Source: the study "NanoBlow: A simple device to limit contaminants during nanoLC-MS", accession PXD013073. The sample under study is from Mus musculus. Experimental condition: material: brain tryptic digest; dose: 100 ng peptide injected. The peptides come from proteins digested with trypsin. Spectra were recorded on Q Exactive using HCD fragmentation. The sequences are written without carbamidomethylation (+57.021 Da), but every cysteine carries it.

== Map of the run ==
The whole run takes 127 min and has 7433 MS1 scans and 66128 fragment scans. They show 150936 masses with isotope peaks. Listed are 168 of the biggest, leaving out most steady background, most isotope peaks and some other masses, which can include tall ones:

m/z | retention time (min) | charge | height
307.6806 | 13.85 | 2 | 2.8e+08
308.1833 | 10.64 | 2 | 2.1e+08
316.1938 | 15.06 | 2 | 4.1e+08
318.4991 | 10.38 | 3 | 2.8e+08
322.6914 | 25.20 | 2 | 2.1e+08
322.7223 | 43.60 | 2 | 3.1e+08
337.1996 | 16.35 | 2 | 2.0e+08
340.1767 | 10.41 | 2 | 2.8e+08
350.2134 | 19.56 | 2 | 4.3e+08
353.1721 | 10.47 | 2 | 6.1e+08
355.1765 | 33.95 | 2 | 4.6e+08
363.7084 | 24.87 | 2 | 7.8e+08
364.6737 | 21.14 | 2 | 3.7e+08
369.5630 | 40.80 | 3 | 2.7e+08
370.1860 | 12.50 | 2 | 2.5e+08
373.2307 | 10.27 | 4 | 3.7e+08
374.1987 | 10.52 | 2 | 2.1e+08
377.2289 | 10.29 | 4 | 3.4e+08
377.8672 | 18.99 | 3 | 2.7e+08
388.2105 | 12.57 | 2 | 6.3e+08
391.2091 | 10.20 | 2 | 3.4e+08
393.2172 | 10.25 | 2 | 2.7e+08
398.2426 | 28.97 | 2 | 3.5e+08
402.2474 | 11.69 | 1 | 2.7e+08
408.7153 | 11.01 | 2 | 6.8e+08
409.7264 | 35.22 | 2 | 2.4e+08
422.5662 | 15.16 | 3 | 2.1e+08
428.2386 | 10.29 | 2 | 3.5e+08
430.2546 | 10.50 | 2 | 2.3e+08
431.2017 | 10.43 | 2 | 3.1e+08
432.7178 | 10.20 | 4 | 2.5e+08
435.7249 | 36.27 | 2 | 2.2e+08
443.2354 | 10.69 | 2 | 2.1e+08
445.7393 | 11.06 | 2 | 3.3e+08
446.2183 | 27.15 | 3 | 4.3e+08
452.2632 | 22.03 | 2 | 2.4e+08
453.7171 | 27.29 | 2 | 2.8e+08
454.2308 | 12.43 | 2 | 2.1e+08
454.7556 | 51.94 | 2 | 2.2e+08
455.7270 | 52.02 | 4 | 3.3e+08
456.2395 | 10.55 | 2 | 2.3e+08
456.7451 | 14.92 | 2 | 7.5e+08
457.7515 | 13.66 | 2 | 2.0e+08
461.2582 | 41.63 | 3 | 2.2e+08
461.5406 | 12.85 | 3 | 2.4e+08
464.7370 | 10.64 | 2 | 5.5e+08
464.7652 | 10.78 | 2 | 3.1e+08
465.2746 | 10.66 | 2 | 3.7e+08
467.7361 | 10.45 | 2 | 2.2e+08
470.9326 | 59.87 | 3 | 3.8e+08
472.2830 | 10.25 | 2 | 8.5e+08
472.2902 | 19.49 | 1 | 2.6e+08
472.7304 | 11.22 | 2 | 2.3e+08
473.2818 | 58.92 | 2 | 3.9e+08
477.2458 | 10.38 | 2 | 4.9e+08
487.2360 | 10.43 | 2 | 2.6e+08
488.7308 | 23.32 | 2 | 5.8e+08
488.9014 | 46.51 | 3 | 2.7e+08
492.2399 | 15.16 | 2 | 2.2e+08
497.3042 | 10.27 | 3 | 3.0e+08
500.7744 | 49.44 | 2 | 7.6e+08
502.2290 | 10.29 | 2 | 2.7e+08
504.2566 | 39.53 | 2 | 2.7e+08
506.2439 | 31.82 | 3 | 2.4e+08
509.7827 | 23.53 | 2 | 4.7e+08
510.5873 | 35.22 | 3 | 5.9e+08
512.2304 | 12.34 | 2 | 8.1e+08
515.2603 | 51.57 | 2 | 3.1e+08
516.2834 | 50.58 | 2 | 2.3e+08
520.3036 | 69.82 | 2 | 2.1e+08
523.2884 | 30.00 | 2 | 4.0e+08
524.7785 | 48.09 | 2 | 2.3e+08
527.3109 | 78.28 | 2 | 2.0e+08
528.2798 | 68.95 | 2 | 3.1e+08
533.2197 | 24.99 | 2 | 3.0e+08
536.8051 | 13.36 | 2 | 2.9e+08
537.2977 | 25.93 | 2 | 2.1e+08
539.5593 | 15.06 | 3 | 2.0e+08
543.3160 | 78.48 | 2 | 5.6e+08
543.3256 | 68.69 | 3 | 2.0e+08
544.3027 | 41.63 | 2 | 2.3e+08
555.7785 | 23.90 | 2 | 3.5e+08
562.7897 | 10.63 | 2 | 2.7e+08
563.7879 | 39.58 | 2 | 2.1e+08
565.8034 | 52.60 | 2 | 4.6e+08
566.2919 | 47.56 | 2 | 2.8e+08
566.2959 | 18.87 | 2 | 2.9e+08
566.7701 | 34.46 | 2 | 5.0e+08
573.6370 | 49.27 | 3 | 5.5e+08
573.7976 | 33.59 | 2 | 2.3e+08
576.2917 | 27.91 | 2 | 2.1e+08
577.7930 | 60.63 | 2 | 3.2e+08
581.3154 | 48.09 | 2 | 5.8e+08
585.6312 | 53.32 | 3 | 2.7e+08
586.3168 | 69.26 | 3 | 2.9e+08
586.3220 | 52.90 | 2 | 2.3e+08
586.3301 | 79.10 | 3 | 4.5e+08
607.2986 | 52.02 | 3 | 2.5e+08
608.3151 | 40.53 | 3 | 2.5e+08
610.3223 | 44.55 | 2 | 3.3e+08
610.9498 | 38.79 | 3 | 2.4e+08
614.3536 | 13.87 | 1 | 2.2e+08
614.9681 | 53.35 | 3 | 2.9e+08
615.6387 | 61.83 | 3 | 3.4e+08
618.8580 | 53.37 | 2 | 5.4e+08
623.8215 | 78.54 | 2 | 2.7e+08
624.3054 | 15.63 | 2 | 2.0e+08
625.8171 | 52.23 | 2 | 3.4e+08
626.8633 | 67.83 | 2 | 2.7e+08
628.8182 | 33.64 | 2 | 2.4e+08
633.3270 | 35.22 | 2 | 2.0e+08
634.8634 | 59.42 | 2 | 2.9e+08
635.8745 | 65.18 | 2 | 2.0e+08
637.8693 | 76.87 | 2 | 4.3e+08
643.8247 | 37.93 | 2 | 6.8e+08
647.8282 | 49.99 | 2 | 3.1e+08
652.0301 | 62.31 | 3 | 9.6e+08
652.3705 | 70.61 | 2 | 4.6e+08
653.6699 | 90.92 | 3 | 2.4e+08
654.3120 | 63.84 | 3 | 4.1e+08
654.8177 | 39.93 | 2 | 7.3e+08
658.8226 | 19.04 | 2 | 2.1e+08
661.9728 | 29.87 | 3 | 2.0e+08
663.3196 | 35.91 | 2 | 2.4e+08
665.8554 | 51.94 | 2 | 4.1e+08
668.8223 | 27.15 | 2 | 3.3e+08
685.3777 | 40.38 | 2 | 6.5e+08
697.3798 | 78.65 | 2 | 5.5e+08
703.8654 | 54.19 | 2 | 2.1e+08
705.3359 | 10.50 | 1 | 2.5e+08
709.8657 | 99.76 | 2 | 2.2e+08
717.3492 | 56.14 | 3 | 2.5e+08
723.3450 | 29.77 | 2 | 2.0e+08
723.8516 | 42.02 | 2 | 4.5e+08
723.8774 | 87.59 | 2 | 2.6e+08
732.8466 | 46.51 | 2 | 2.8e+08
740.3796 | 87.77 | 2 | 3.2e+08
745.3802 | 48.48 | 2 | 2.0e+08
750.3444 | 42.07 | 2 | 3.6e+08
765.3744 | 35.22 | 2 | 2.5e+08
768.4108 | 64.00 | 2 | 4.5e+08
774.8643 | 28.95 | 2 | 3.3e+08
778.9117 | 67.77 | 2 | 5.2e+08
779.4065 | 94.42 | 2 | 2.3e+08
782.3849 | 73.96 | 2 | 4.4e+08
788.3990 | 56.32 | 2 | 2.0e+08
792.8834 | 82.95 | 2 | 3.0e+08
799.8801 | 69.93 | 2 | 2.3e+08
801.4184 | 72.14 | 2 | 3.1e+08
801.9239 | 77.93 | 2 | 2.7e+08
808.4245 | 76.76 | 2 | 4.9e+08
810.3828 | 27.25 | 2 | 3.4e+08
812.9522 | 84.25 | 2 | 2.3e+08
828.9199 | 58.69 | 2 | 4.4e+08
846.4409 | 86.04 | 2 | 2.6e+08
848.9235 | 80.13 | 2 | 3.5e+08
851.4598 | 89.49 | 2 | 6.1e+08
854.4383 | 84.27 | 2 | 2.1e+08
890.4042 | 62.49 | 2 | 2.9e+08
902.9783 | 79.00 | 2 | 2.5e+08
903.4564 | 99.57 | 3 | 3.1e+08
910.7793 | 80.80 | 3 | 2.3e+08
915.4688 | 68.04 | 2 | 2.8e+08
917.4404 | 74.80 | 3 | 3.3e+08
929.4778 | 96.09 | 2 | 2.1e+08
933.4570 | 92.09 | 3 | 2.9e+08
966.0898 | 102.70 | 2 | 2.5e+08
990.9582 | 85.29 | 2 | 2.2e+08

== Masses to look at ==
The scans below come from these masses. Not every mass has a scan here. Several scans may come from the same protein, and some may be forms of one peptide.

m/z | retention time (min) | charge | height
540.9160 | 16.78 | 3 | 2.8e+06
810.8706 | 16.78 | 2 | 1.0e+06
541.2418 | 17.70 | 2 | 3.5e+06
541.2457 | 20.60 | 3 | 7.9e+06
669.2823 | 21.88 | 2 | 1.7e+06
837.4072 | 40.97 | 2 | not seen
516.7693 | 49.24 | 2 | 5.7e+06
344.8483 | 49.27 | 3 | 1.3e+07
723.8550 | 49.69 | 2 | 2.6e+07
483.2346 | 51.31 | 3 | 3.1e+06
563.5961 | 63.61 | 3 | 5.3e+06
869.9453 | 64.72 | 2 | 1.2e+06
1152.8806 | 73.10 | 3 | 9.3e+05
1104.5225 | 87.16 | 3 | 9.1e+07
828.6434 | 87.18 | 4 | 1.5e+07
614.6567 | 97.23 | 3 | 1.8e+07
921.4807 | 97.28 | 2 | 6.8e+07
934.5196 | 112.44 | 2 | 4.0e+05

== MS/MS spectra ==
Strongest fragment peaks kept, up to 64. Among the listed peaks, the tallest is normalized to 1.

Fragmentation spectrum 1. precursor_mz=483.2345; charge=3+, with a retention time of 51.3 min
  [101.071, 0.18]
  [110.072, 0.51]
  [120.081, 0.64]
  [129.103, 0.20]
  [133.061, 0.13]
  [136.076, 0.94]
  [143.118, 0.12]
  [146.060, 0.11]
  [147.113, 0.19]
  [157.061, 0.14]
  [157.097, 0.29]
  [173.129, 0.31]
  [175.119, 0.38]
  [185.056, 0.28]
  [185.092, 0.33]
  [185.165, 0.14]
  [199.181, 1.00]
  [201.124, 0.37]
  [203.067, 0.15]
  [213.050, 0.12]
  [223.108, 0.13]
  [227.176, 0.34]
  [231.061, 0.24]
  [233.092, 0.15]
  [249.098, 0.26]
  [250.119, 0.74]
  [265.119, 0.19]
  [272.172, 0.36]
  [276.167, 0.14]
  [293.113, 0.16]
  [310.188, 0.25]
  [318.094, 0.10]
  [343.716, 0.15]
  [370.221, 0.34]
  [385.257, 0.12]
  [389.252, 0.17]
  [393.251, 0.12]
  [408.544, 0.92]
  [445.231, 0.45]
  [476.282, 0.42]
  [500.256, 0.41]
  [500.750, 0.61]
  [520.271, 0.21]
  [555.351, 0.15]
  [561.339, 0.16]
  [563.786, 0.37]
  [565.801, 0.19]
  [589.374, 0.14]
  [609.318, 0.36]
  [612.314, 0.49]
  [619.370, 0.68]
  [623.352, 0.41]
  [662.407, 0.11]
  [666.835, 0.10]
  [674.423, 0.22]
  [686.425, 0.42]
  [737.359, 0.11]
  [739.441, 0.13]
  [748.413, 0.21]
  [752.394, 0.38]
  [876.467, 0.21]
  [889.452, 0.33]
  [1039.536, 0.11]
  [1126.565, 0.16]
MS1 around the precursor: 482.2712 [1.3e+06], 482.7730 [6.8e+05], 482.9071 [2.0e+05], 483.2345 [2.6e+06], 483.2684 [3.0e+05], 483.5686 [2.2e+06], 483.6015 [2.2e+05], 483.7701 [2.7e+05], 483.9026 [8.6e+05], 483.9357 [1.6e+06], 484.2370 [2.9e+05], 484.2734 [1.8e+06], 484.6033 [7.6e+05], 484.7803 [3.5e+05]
Peak annotations: 101.071 (imm. Q), 110.072 (imm. H), 120.081 (imm. F), 175.119 (y1), 203.067 (a2), 213.050 (b2-H2O), 231.061 (b2), 276.167 (y2), 318.094 (b3), 389.252 (y3), 445.231 (y7++), 476.282 (y4), 500.256 (y8-H2O++), 500.750 (y8-NH3++), 565.801 (y9++), 609.318 (y10++), 623.352 (y5), 666.835 (y11++), 752.394 (y6), 889.452 (y7)
What it could be:
  DN[+0.9840]SIQHEFSLTR (99%)
Protein: Thy-1 membrane glycoprotein (Thy1, P01831)

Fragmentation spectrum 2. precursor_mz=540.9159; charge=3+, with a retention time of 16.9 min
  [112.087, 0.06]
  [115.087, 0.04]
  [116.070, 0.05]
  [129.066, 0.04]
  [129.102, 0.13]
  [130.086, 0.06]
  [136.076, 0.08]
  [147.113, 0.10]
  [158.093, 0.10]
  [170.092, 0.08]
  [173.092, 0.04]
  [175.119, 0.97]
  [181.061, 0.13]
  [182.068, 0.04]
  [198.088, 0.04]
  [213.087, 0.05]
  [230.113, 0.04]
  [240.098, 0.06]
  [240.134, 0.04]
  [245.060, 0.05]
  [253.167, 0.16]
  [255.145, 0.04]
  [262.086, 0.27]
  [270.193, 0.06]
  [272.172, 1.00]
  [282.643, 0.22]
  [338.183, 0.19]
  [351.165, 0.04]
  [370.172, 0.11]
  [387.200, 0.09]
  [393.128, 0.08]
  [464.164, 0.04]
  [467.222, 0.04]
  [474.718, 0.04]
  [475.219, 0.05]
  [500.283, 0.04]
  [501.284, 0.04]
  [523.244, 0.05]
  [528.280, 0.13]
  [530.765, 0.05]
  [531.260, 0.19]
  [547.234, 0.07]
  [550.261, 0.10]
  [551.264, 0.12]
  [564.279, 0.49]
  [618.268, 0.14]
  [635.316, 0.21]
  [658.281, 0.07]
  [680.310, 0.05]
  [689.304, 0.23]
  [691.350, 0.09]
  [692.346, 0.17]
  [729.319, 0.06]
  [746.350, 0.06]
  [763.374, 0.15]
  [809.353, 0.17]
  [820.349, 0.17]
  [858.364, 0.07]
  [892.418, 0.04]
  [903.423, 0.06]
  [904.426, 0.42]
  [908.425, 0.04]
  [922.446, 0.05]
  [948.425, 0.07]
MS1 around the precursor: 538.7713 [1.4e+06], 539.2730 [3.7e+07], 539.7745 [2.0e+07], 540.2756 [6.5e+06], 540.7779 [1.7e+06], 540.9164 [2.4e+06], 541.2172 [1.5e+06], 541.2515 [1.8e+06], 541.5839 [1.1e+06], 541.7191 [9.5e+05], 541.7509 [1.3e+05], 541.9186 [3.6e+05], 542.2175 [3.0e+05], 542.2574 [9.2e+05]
Peak annotations: 112.087 (imm. R-NH3), 136.076 (imm. Y), 158.093 (y1-NH3), 175.119 (y1), 272.172 (a3), 282.643 (y4++), 338.183 (y2), 467.222 (y3), 564.279 (y4), 635.316 (y5), 658.281 (b6), 729.319 (b7), 746.350 (y6-NH3), 763.374 (y6), 858.364 (b8), 892.418 (y7)
What it could be:
  NGKDQDAEQAPEYR (99%)
Protein: Myelin-oligodendrocyte glycoprotein (Mog, Q61885)
Further peaks fit a co-eluting peptide: NM[+15.9949]MAACDPR/2 at m/z 541.22, with 262.086 (b2), 387.200 (y3), 393.128 (b3), 464.164 (b4), 547.234 (y4), 618.268 (y5), 689.304 (y6), 820.349 (y7)

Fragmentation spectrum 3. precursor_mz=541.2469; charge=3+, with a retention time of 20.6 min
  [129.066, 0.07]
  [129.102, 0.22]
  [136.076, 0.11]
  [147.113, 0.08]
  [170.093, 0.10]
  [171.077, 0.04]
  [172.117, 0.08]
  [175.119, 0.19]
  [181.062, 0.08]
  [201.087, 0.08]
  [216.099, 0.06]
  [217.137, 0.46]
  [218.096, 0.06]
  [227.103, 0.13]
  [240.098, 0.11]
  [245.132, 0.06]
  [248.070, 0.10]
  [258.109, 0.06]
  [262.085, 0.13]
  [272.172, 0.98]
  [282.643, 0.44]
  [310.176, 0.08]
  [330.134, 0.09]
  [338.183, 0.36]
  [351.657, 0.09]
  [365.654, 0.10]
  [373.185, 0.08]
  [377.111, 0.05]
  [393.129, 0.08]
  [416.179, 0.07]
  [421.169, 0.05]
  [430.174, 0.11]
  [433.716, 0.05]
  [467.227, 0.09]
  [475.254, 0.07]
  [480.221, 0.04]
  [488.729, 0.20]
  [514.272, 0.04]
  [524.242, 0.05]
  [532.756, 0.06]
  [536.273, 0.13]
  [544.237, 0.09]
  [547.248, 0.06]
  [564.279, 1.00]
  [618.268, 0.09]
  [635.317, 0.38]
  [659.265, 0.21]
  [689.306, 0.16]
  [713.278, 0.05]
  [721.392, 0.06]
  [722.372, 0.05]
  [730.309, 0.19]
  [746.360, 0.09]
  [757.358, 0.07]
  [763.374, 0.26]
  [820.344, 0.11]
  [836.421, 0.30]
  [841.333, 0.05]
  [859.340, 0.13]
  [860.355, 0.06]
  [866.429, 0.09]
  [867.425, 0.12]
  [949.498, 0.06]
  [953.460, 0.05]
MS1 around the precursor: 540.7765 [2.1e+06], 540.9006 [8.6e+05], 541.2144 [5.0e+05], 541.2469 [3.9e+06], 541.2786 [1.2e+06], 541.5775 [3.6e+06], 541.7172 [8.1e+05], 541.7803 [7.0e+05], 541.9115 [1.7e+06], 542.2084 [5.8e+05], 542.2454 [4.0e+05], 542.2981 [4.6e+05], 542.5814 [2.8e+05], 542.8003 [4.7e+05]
Against scan 2, the neutral mass is about 0.99 Da heavier. Recurring here: that scan's y1, y2, y3, y4, y4++, y5 and y6. Shifted by that mass: that scan's b6 to 659.265, b7 to 730.309, b8 to 859.340.
Peak annotations: 136.076 (imm. Y), 175.119 (y1), 201.087 (int AE), 227.103 (int PE), 240.098 (int EQ-H2O), 258.109 (int EQ), 282.643 (y4++), 330.134 (b6++), 338.183 (y2), 365.654 (b7++), 373.185 (y6-H2O++), 416.179 (b4), 421.169 (b8-H2O++), 430.174 (b8++), 467.227 (y3), 544.237 (b5), 547.248 (y4-NH3), 564.279 (y4), 635.317 (y5), 659.265 (b6), 713.278 (b7-NH3), 730.309 (b7), 763.374 (y6), 841.333 (b8-H2O), 859.340 (b8)
What it could be:
  N[+0.9840]GKDQDAEQAPEYR (95%)
Protein: Myelin-oligodendrocyte glycoprotein (Mog, Q61885)

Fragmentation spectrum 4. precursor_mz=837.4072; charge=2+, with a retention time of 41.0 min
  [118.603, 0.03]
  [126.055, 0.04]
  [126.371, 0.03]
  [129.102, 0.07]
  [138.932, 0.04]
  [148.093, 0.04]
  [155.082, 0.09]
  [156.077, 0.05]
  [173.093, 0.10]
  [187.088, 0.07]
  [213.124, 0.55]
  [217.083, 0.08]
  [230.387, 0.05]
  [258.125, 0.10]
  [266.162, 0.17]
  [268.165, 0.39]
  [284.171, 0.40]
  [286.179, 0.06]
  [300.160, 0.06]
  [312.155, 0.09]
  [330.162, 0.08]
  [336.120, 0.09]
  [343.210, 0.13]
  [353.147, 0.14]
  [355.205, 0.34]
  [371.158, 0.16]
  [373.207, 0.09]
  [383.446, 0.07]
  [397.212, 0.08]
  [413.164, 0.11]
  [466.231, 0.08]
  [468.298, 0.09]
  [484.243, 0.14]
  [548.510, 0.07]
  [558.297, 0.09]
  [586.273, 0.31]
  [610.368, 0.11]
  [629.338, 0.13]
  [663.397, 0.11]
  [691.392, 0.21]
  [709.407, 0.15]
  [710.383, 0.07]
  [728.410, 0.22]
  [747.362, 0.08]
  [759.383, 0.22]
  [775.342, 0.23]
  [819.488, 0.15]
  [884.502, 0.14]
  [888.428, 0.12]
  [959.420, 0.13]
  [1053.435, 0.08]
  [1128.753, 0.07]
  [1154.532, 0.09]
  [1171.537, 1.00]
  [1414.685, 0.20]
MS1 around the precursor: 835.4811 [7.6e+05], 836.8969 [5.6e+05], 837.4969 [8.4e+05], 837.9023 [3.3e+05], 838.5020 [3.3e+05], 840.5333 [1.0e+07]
Peak annotations: nothing assigned
What it could be: none found

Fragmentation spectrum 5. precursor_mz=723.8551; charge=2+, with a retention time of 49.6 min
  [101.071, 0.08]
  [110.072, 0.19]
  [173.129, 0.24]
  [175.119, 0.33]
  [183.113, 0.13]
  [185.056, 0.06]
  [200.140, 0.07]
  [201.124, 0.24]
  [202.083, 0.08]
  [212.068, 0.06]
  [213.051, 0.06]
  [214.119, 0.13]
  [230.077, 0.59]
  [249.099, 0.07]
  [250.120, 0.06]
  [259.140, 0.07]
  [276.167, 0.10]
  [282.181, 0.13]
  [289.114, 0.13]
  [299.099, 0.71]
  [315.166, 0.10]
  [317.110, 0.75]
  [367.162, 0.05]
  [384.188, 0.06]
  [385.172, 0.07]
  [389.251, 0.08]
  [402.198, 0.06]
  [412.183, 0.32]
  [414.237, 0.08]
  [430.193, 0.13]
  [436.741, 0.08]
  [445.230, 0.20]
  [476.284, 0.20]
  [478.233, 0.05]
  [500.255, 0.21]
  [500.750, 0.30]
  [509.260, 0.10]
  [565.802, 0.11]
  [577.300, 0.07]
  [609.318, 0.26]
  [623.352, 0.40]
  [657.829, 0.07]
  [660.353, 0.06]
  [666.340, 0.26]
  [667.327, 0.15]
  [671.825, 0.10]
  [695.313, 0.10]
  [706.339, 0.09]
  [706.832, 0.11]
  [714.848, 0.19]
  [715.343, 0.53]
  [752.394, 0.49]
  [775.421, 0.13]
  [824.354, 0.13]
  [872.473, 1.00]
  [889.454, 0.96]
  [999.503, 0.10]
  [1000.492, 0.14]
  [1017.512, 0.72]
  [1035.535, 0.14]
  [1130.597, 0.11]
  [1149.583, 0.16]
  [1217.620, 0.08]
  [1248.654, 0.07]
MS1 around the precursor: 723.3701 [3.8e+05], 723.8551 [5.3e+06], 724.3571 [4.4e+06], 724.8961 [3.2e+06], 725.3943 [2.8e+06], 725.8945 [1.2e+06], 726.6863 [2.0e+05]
Relative to scan 1, the neutral mass is about 0.99 Da lighter. Shared peaks include that scan's y3, y4, y5, y6, y7, y7++, y9++ and y10++. Moved by the same mass, divided by the ion's charge: that scan's b2 to 230.077, b3 to 317.110, y11++ to 666.340.
Peak annotations: 101.071 (imm. Q), 110.072 (imm. H), 173.129 (int SI-CO), 175.119 (y1), 183.113 (int SI-H2O), 201.124 (int SI), 202.083 (a2), 212.068 (b2-H2O), 213.051 (b2-NH3), 230.077 (b2), 259.140 (y2-NH3), 276.167 (y2), 289.114 (a3), 299.099 (b3-H2O), 315.166 (int NSI), 317.110 (b3), 389.251 (y3), 402.198 (a4), 412.183 (b4-H2O), 430.193 (b4), 445.230 (y7++), 476.284 (y4), 500.255 (y8-H2O++), 500.750 (y8-NH3++), 509.260 (y8++), 565.802 (y9++), 609.318 (y10++), 623.352 (y5), 657.829 (y11-NH3++), 666.340 (y11++), 695.313 (b6), 714.848 (prec-H2O++), 715.343 (prec-NH3++), 752.394 (y6), 824.354 (b7), 889.454 (y7), 999.503 (y8-H2O), 1000.492 (y8-NH3), 1017.512 (y8), 1130.597 (y9), 1217.620 (y10)
What it could be:
  DNSIQHEFSLTR (99%)
Protein: Thy-1 membrane glycoprotein (Thy1, P01831)

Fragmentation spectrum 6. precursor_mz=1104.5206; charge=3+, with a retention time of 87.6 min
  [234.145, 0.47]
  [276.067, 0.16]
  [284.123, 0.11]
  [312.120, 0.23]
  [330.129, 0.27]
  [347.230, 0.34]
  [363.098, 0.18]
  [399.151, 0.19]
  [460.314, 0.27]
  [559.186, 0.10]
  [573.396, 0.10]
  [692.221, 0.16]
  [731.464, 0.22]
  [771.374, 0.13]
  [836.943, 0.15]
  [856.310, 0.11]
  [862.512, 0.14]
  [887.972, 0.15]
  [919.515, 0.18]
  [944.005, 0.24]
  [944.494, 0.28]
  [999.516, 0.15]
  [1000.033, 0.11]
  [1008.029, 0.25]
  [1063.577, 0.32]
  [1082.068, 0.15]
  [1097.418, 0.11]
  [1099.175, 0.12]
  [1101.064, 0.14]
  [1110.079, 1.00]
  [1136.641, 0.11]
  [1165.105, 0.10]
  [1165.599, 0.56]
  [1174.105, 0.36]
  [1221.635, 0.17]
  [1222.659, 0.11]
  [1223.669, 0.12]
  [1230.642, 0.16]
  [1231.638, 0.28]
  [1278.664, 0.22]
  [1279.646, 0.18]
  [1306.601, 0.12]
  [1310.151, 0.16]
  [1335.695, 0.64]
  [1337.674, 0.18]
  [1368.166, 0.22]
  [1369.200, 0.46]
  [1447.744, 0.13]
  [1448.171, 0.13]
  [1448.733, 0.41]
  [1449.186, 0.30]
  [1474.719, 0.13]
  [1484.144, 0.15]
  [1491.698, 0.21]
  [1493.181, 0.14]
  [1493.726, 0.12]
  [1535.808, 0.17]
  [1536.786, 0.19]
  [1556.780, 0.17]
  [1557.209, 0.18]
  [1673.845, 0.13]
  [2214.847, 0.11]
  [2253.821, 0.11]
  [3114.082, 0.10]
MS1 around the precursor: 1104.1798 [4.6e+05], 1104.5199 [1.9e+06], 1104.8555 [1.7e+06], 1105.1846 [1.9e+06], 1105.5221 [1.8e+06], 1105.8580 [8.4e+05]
Peak annotations: 234.145 (y2), 276.067 (int CD), 312.120 (b3-H2O), 330.129 (b3), 347.230 (y3), 363.098 (int SCD), 399.151 (b4-H2O), 460.314 (y4), 559.186 (b5-H2O), 573.396 (y5), 692.221 (b6), 731.464 (y7), 836.943 (y18++), 862.512 (y8), 919.515 (y9), 944.005 (y20++), 999.516 (y21-NH3++), 1008.029 (y21++), 1063.577 (y11), 1101.064 (y23-H2O++), 1110.079 (y23++), 1165.105 (y24-H2O++), 1165.599 (y24-NH3++), 1174.105 (y24++), 1221.635 (y13), 1230.642 (y25++), 1278.664 (y14), 1335.695 (y15), 1368.166 (y27++), 1448.171 (y28++), 1491.698 (y29++), 1535.808 (y17)
What it could be:
  EAESCDCLQGFQLTHSLGGGTGSGMGTLLISK (99%)
Protein: Tubulin beta-4A chain (Tubb4a, Q9D6F9) (or a close relative)

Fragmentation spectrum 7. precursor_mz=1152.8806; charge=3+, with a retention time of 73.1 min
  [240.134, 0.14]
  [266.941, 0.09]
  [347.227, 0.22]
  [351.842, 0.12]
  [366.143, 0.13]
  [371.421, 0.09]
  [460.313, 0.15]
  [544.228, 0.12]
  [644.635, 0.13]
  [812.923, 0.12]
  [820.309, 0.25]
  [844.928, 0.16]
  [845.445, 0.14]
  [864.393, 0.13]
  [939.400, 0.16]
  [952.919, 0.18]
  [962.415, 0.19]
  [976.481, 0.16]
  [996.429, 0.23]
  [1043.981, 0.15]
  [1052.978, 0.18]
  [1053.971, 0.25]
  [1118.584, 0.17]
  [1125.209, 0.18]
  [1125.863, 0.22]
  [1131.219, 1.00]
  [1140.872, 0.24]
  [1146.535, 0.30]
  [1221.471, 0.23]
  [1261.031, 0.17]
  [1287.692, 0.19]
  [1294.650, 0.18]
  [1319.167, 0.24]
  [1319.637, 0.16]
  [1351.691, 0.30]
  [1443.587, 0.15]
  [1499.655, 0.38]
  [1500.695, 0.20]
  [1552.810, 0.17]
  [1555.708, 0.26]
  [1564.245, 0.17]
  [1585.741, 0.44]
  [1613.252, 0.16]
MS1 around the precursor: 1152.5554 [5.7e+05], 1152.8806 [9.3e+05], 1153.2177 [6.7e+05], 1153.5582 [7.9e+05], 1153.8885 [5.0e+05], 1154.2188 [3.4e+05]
Peak annotations: 240.134 (b2-H2O), 347.227 (y3), 460.313 (y4), 820.309 (b7), 844.928 (y18++), 952.919 (b16++), 996.429 (b17++), 1043.981 (b18-H2O++), 1052.978 (b18++), 1146.535 (prec-H2O+++), 1221.471 (b10), 1287.692 (y15-CH4SO), 1294.650 (y14), 1351.691 (y15), 1555.708 (y30-NH3++), 1564.245 (y30++)
What it could be:
  KEAESCDCLQGFQLTHSLGGGTGSGM[+15.9949]GTLLISK selected as M+1 (90%)
Protein: Tubulin beta-4A chain (Tubb4a, Q9D6F9) (or a close relative)

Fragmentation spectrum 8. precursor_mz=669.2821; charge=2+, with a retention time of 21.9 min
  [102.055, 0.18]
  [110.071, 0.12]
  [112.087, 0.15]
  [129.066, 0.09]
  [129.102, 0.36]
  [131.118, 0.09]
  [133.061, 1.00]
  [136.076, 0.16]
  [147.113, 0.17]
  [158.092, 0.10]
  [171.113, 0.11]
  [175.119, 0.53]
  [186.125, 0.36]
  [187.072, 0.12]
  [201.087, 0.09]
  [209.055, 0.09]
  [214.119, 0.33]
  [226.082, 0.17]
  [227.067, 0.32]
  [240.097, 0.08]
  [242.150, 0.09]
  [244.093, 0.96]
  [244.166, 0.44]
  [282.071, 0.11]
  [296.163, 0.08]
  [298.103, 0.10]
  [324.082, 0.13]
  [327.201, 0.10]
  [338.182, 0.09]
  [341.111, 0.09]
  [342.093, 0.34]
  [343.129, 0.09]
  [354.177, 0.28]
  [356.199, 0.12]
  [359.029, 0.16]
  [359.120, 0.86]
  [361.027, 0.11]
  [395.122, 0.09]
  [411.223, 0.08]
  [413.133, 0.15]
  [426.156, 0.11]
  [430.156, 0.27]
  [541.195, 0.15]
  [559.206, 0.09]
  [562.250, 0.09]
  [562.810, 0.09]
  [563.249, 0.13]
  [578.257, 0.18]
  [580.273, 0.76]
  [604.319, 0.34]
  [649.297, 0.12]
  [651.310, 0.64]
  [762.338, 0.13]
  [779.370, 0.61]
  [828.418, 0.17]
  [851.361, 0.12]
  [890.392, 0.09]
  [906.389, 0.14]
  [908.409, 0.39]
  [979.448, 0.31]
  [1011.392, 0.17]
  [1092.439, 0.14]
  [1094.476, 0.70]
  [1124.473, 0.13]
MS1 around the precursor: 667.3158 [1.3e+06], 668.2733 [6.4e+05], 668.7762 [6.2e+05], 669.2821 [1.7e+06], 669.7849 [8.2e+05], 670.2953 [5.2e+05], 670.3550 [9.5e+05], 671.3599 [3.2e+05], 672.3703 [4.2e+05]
Peak annotations: 102.055 (imm. E), 112.087 (imm. R-NH3), 136.076 (imm. Y), 158.092 (y1-NH3), 175.119 (y1), 187.072 (int DA), 201.087 (int AE), 226.082 (b2-H2O), 227.067 (b2-NH3), 244.093 (b2), 338.182 (y2), 341.111 (b3-H2O), 342.093 (b3-NH3), 359.120 (b3), 413.133 (b4-NH3), 430.156 (b4), 541.195 (b5-H2O), 559.206 (b5), 563.249 (y4-NH3), 580.273 (y4), 651.310 (y5), 762.338 (y6-NH3), 779.370 (y6), 908.409 (y7), 979.448 (y8), 1094.476 (y9)
What it could be:
  DQDAEQAP[+15.9949]EYR (70%)
  none of these (30%)
Protein: Myelin-oligodendrocyte glycoprotein (Mog, Q61885), if the peptide is right

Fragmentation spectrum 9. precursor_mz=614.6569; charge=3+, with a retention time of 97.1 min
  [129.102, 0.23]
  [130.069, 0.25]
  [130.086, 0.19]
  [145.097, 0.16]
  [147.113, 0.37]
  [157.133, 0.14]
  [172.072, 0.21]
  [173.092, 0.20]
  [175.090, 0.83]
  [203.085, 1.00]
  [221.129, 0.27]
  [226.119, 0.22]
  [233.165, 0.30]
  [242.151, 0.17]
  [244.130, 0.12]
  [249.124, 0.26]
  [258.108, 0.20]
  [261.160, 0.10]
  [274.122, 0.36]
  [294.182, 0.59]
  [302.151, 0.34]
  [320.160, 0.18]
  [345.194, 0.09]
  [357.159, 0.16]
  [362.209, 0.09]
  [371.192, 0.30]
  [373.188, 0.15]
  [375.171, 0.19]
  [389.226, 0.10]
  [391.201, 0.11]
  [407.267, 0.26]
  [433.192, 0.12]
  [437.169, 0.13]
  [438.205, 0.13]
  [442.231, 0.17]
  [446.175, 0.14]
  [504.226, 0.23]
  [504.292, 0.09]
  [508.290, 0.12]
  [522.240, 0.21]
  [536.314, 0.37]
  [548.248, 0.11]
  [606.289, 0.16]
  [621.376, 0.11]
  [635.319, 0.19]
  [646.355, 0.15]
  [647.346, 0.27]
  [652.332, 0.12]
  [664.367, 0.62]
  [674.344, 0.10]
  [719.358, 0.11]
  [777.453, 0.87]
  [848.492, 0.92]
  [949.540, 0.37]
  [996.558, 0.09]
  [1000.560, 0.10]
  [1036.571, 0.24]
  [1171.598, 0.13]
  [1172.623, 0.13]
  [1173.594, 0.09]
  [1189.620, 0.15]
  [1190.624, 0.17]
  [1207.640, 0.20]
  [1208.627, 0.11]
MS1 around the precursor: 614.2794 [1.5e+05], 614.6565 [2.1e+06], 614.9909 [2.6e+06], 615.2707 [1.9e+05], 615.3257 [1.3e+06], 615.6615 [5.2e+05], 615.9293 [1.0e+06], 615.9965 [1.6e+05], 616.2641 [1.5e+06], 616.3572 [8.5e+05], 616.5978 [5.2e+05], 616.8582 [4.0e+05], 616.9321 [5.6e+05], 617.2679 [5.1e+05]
Peak annotations: 129.102 (y1-H2O), 130.086 (y1-NH3), 145.097 (int AT-CO), 147.113 (y1), 172.072 (int GN), 173.092 (int AT), 175.090 (a2), 203.085 (b2), 221.129 (int TF-CO), 226.119 (int AAT-H2O), 233.165 (int FI-CO), 242.151 (int IQ), 244.130 (int AAT), 249.124 (int TF), 258.108 (int QE), 261.160 (int FI), 274.122 (b3), 294.182 (y2), 302.151 (int ATF-H2O), 320.160 (int ATF), 357.159 (b4-H2O), 362.209 (int TFI), 371.192 (int IQE), 375.171 (b4), 389.226 (y6++), 391.201 (int AATF), 407.267 (y3), 442.231 (int AIQE), 504.226 (b5-H2O), 522.240 (b5), 536.314 (y4), 635.319 (b6), 646.355 (y5-H2O), 647.346 (y5-NH3), 664.367 (y5), 674.344 (b7-H2O), 777.453 (y6), 848.492 (y7), 949.540 (y8), 1036.571 (y9), 1189.620 (y11-H2O), 1190.624 (y11-H2O isotope), 1207.640 (y11)
What it could be:
  MAATFIGNSTAIQELFK (99%)
Protein: Tubulin beta-4A chain (Tubb4a, Q9D6F9)

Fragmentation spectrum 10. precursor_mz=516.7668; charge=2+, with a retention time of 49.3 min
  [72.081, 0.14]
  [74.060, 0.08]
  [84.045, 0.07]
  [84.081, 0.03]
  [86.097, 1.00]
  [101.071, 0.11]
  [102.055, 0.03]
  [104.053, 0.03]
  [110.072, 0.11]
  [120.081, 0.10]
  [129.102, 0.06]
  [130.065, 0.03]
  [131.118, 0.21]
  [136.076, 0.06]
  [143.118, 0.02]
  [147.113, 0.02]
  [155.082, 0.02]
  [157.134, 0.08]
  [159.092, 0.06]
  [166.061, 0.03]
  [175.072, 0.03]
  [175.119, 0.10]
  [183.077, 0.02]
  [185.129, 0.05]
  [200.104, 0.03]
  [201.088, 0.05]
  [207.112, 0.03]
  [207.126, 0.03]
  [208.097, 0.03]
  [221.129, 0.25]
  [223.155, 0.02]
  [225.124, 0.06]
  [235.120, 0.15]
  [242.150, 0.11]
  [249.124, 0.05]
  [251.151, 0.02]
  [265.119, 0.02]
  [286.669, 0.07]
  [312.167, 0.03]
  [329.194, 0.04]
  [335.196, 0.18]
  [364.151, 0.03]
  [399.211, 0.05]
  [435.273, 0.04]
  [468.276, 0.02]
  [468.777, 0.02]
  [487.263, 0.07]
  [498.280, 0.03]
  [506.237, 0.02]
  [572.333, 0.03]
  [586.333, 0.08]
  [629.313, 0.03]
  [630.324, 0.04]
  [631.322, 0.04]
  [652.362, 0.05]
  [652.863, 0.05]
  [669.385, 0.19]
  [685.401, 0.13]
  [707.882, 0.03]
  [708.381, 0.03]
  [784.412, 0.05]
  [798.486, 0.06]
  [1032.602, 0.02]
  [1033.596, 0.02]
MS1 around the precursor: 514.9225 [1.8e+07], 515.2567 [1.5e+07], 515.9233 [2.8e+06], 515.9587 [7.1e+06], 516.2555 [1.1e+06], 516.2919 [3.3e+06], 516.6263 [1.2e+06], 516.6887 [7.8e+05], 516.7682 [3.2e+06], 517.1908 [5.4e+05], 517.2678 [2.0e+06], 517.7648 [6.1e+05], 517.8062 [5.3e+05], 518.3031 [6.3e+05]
Peak annotations: 74.060 (a1), 86.097 (imm. L/I), 110.072 (imm. H), 120.081 (imm. F), 175.119 (y1), 207.126 (int PH-CO), 221.129 (a2), 235.120 (int PH), 249.124 (b2), 286.669 (y4++), 335.196 (y5++), 364.151 (b3), 435.273 (y3), 572.333 (y4), 652.362 (y5-NH3), 669.385 (y5), 784.412 (y6)
What it could be:
  TFDPHFLR (99%)
Protein: Myelin-oligodendrocyte glycoprotein (Mog, Q61885)
Further peaks fit a co-eluting peptide: LQAEAPHIVVGTPGR/3 at m/z 515.63, with 242.150 (b2), 329.194 (y3), 487.263 (y5), 586.333 (y6), 685.401 (y7), 798.486 (y8), 1032.602 (y10)

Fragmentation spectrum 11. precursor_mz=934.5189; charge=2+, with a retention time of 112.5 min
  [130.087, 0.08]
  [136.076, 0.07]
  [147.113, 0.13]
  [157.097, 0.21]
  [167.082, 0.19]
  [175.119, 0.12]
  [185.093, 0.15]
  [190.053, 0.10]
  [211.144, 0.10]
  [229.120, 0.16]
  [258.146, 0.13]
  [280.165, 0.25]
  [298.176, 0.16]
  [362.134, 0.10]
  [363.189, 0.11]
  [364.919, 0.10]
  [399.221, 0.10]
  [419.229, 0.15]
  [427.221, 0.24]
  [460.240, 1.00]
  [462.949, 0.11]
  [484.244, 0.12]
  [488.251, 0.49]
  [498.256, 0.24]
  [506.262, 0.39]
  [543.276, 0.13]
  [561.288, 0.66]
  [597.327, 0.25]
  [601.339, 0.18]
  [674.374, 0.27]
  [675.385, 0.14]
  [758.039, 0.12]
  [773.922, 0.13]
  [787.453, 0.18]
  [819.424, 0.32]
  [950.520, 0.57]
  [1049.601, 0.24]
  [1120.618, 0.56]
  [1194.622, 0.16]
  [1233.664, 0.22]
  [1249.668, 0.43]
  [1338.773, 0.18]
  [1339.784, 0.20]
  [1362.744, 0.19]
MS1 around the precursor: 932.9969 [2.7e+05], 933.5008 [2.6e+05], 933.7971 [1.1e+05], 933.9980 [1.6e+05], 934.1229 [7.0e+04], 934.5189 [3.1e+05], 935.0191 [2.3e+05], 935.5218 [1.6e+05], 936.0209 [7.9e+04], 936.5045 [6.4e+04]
Peak annotations: nothing assigned
What it could be: unknown

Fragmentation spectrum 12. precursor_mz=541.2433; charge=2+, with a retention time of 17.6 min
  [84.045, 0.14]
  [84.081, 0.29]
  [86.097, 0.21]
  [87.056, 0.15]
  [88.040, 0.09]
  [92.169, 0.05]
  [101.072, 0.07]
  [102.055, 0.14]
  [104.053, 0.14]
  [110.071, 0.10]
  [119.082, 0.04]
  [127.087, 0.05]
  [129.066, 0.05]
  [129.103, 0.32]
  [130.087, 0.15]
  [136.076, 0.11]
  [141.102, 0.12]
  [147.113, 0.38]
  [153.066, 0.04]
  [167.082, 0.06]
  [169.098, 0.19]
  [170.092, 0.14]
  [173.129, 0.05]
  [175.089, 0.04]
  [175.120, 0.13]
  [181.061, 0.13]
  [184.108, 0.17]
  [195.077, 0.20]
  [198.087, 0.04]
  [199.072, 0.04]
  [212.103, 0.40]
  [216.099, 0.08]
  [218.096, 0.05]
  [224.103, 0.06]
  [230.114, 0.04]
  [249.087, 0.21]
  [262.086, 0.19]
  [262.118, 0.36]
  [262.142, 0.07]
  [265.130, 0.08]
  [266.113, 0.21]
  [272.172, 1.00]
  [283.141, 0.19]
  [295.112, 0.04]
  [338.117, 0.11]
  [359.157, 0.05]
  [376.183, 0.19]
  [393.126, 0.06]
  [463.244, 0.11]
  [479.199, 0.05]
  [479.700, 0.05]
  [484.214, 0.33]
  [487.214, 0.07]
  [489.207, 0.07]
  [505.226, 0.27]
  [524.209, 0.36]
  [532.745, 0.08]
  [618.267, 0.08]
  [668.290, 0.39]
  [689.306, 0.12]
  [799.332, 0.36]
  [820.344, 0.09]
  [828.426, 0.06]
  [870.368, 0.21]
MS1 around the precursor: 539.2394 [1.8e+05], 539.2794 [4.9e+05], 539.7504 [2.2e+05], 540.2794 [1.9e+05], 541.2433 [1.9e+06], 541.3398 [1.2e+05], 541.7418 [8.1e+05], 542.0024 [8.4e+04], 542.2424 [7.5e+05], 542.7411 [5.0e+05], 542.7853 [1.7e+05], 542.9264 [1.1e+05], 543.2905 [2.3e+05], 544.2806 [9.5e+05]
Peak annotations: 84.045 (imm. E-H2O), 84.081 (imm. K-NH3), 87.056 (a1), 88.040 (imm. D), 102.055 (imm. E), 104.053 (imm. M), 129.103 (y1-H2O), 130.087 (y1-NH3), 136.076 (imm. Y), 141.102 (int PA-CO), 147.113 (y1), 169.098 (int PA), 184.108 (a2), 195.077 (b2-NH3), 212.103 (b2), 262.142 (y2), 265.130 (b3-H2O), 266.113 (b3-NH3), 283.141 (b3), 295.112 (int MY), 359.157 (y3-NH3), 376.183 (y3), 484.214 (y8++), 487.214 (y4-H2O), 505.226 (y4), 668.290 (y5), 799.332 (y6), 870.368 (y7)
What it could be:
  NPAMYENDK (90%)
Protein: Cytochrome b-c1 complex subunit 8 (Uqcrq, Q9CQ69)
Further peaks fit a co-eluting peptide: NM[+15.9949]MAACDPR/2 at m/z 541.22, with 175.120 (y1), 262.086 (b2), 272.172 (y2), 393.126 (b3), 618.267 (y5), 689.306 (y6), 820.344 (y7)

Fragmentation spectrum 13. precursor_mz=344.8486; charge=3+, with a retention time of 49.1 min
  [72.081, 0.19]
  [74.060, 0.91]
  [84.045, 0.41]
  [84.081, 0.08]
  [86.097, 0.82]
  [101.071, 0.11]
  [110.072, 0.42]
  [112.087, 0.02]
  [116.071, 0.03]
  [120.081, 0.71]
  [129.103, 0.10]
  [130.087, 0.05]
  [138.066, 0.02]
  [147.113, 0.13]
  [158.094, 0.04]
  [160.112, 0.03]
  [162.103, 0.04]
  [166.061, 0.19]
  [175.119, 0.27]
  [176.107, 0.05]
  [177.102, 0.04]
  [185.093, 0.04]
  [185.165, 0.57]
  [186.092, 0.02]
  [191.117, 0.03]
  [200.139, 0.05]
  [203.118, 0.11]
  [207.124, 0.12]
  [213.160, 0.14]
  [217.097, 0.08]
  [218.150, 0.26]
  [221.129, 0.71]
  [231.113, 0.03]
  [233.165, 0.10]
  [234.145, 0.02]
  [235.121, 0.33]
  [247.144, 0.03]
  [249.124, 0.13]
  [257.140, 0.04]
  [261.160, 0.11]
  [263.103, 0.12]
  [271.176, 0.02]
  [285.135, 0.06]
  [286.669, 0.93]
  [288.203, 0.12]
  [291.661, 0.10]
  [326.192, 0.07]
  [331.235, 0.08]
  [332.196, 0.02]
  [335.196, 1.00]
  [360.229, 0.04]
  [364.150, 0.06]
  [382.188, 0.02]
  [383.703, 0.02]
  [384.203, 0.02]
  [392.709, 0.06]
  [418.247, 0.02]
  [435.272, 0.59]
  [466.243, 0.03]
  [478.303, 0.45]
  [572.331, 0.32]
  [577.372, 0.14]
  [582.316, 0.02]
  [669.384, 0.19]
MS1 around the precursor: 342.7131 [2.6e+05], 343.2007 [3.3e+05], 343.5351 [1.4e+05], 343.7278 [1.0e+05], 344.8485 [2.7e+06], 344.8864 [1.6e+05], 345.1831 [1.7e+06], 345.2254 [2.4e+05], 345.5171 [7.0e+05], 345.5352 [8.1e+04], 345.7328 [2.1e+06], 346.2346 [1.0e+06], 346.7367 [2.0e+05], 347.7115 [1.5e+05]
The same neutral mass as scan 10, in a different charge state and at about the same time. Recurring here: scan 10's b2, b3, y1, y3, y4, y4++, y5 and y5++.
Peak annotations: 74.060 (a1), 86.097 (imm. L/I), 110.072 (imm. H), 112.087 (imm. R-NH3), 120.081 (imm. F), 158.094 (y1-NH3), 175.119 (y1), 207.124 (int PH-CO), 221.129 (a2), 231.113 (b2-H2O), 233.165 (int FL-CO), 235.121 (int PH), 249.124 (b2), 257.140 (int HF-CO), 261.160 (int FL), 263.103 (int FD), 271.176 (y2-NH3), 285.135 (int HF), 286.669 (y4++), 288.203 (y2), 335.196 (y5++), 364.150 (b3), 382.188 (int PHF), 383.703 (y6-H2O++), 392.709 (y6++), 418.247 (y3-NH3), 435.272 (y3), 466.243 (y7++), 572.331 (y4), 669.384 (y5)
What it could be:
  TFDPHFLR (99%)
Protein: Myelin-oligodendrocyte glycoprotein (Mog, Q61885)

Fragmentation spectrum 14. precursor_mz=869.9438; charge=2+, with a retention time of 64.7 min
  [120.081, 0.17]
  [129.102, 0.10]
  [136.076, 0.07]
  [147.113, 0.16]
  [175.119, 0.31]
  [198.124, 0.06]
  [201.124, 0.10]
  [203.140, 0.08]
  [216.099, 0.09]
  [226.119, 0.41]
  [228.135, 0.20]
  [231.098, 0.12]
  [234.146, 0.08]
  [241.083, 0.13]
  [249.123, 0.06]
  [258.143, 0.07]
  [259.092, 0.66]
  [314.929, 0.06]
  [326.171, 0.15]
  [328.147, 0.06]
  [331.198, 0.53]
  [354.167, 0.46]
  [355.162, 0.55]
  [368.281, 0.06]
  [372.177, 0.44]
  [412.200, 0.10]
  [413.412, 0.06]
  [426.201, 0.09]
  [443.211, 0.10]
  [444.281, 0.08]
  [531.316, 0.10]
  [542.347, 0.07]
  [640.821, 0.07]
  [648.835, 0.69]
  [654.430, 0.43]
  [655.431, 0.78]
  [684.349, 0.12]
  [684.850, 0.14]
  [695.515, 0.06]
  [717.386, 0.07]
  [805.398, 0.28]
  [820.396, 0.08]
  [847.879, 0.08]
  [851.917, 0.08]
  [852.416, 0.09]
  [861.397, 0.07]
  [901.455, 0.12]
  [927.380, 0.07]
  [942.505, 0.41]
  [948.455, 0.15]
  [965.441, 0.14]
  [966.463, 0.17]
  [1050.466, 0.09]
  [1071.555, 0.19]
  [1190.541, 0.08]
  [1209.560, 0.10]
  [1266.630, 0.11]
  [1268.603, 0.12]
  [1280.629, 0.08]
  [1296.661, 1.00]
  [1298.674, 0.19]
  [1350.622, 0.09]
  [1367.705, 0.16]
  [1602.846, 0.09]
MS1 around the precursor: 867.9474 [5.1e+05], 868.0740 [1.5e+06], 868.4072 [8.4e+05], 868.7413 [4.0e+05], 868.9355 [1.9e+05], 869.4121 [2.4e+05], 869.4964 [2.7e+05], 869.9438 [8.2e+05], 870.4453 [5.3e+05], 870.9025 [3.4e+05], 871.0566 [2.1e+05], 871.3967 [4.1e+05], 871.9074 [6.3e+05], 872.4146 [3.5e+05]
Peak annotations: 129.102 (y1-H2O), 147.113 (y1), 198.124 (int PQ-CO), 201.124 (int SL), 226.119 (int PQ), 231.098 (a2), 234.146 (y2), 241.083 (b2-H2O), 259.092 (b2), 331.198 (y3), 354.167 (b3-H2O), 355.162 (int PQE), 372.177 (b3), 412.200 (int PQW), 426.201 (int APQE), 443.211 (b4), 444.281 (y4), 531.316 (y5), 648.835 (y11++), 684.349 (y12++), 684.850 (y12++ isotope), 717.386 (y6), 942.505 (y8), 1071.555 (y9), 1190.541 (b10-H2O), 1296.661 (y11), 1367.705 (y12)
What it could be:
  EELAPQEPQWSLPSK (99%)
Protein: MAP7 domain-containing protein 1 (Map7d1, A2AJI0)

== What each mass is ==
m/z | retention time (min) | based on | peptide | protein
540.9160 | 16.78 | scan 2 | NGKDQDAEQAPEYR | Mog
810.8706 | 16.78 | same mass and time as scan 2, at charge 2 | NGKDQDAEQAPEYR | Mog
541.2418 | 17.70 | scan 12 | NPAMYENDK | Uqcrq
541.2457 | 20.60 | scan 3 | N[+0.9840]GKDQDAEQAPEYR | Mog
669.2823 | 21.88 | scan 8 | DQDAEQAP[+15.9949]EYR (uncertain) | Mog, if the peptide is right
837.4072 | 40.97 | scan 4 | unknown | -
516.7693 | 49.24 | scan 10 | TFDPHFLR | Mog
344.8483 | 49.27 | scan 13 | TFDPHFLR | Mog
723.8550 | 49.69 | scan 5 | DNSIQHEFSLTR | Thy1
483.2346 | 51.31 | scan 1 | DN[+0.9840]SIQHEFSLTR | Thy1
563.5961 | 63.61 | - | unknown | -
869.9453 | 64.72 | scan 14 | EELAPQEPQWSLPSK | Map7d1
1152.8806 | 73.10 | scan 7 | KEAESCDCLQGFQLTHSLGGGTGSGM[+15.9949]GTLLISK selected as M+1 | Tubb4a (or a close relative)
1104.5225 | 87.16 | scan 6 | EAESCDCLQGFQLTHSLGGGTGSGMGTLLISK | Tubb4a (or a close relative)
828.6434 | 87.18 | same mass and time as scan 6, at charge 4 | EAESCDCLQGFQLTHSLGGGTGSGMGTLLISK | Tubb4a (or a close relative)
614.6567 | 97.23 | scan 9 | MAATFIGNSTAIQELFK | Tubb4a
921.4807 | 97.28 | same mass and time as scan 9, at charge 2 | MAATFIGNSTAIQELFK | Tubb4a
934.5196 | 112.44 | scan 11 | unknown | -

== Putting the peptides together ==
- Scans 2, 3, 10 and 13: 2 peptides of Myelin-oligodendrocyte glycoprotein (Mog, Q61885). These scans cover residues 81-94 and 195-202 of its 246 residues. Scan 8 may belong here too.
- Scans 6, 7 and 9: 3 peptides of Tubulin beta-4A chain (Tubb4a, Q9D6F9). These scans cover residues 122-154 and 363-379 of its 444 residues. 2 of the peptides could also come from a close relative.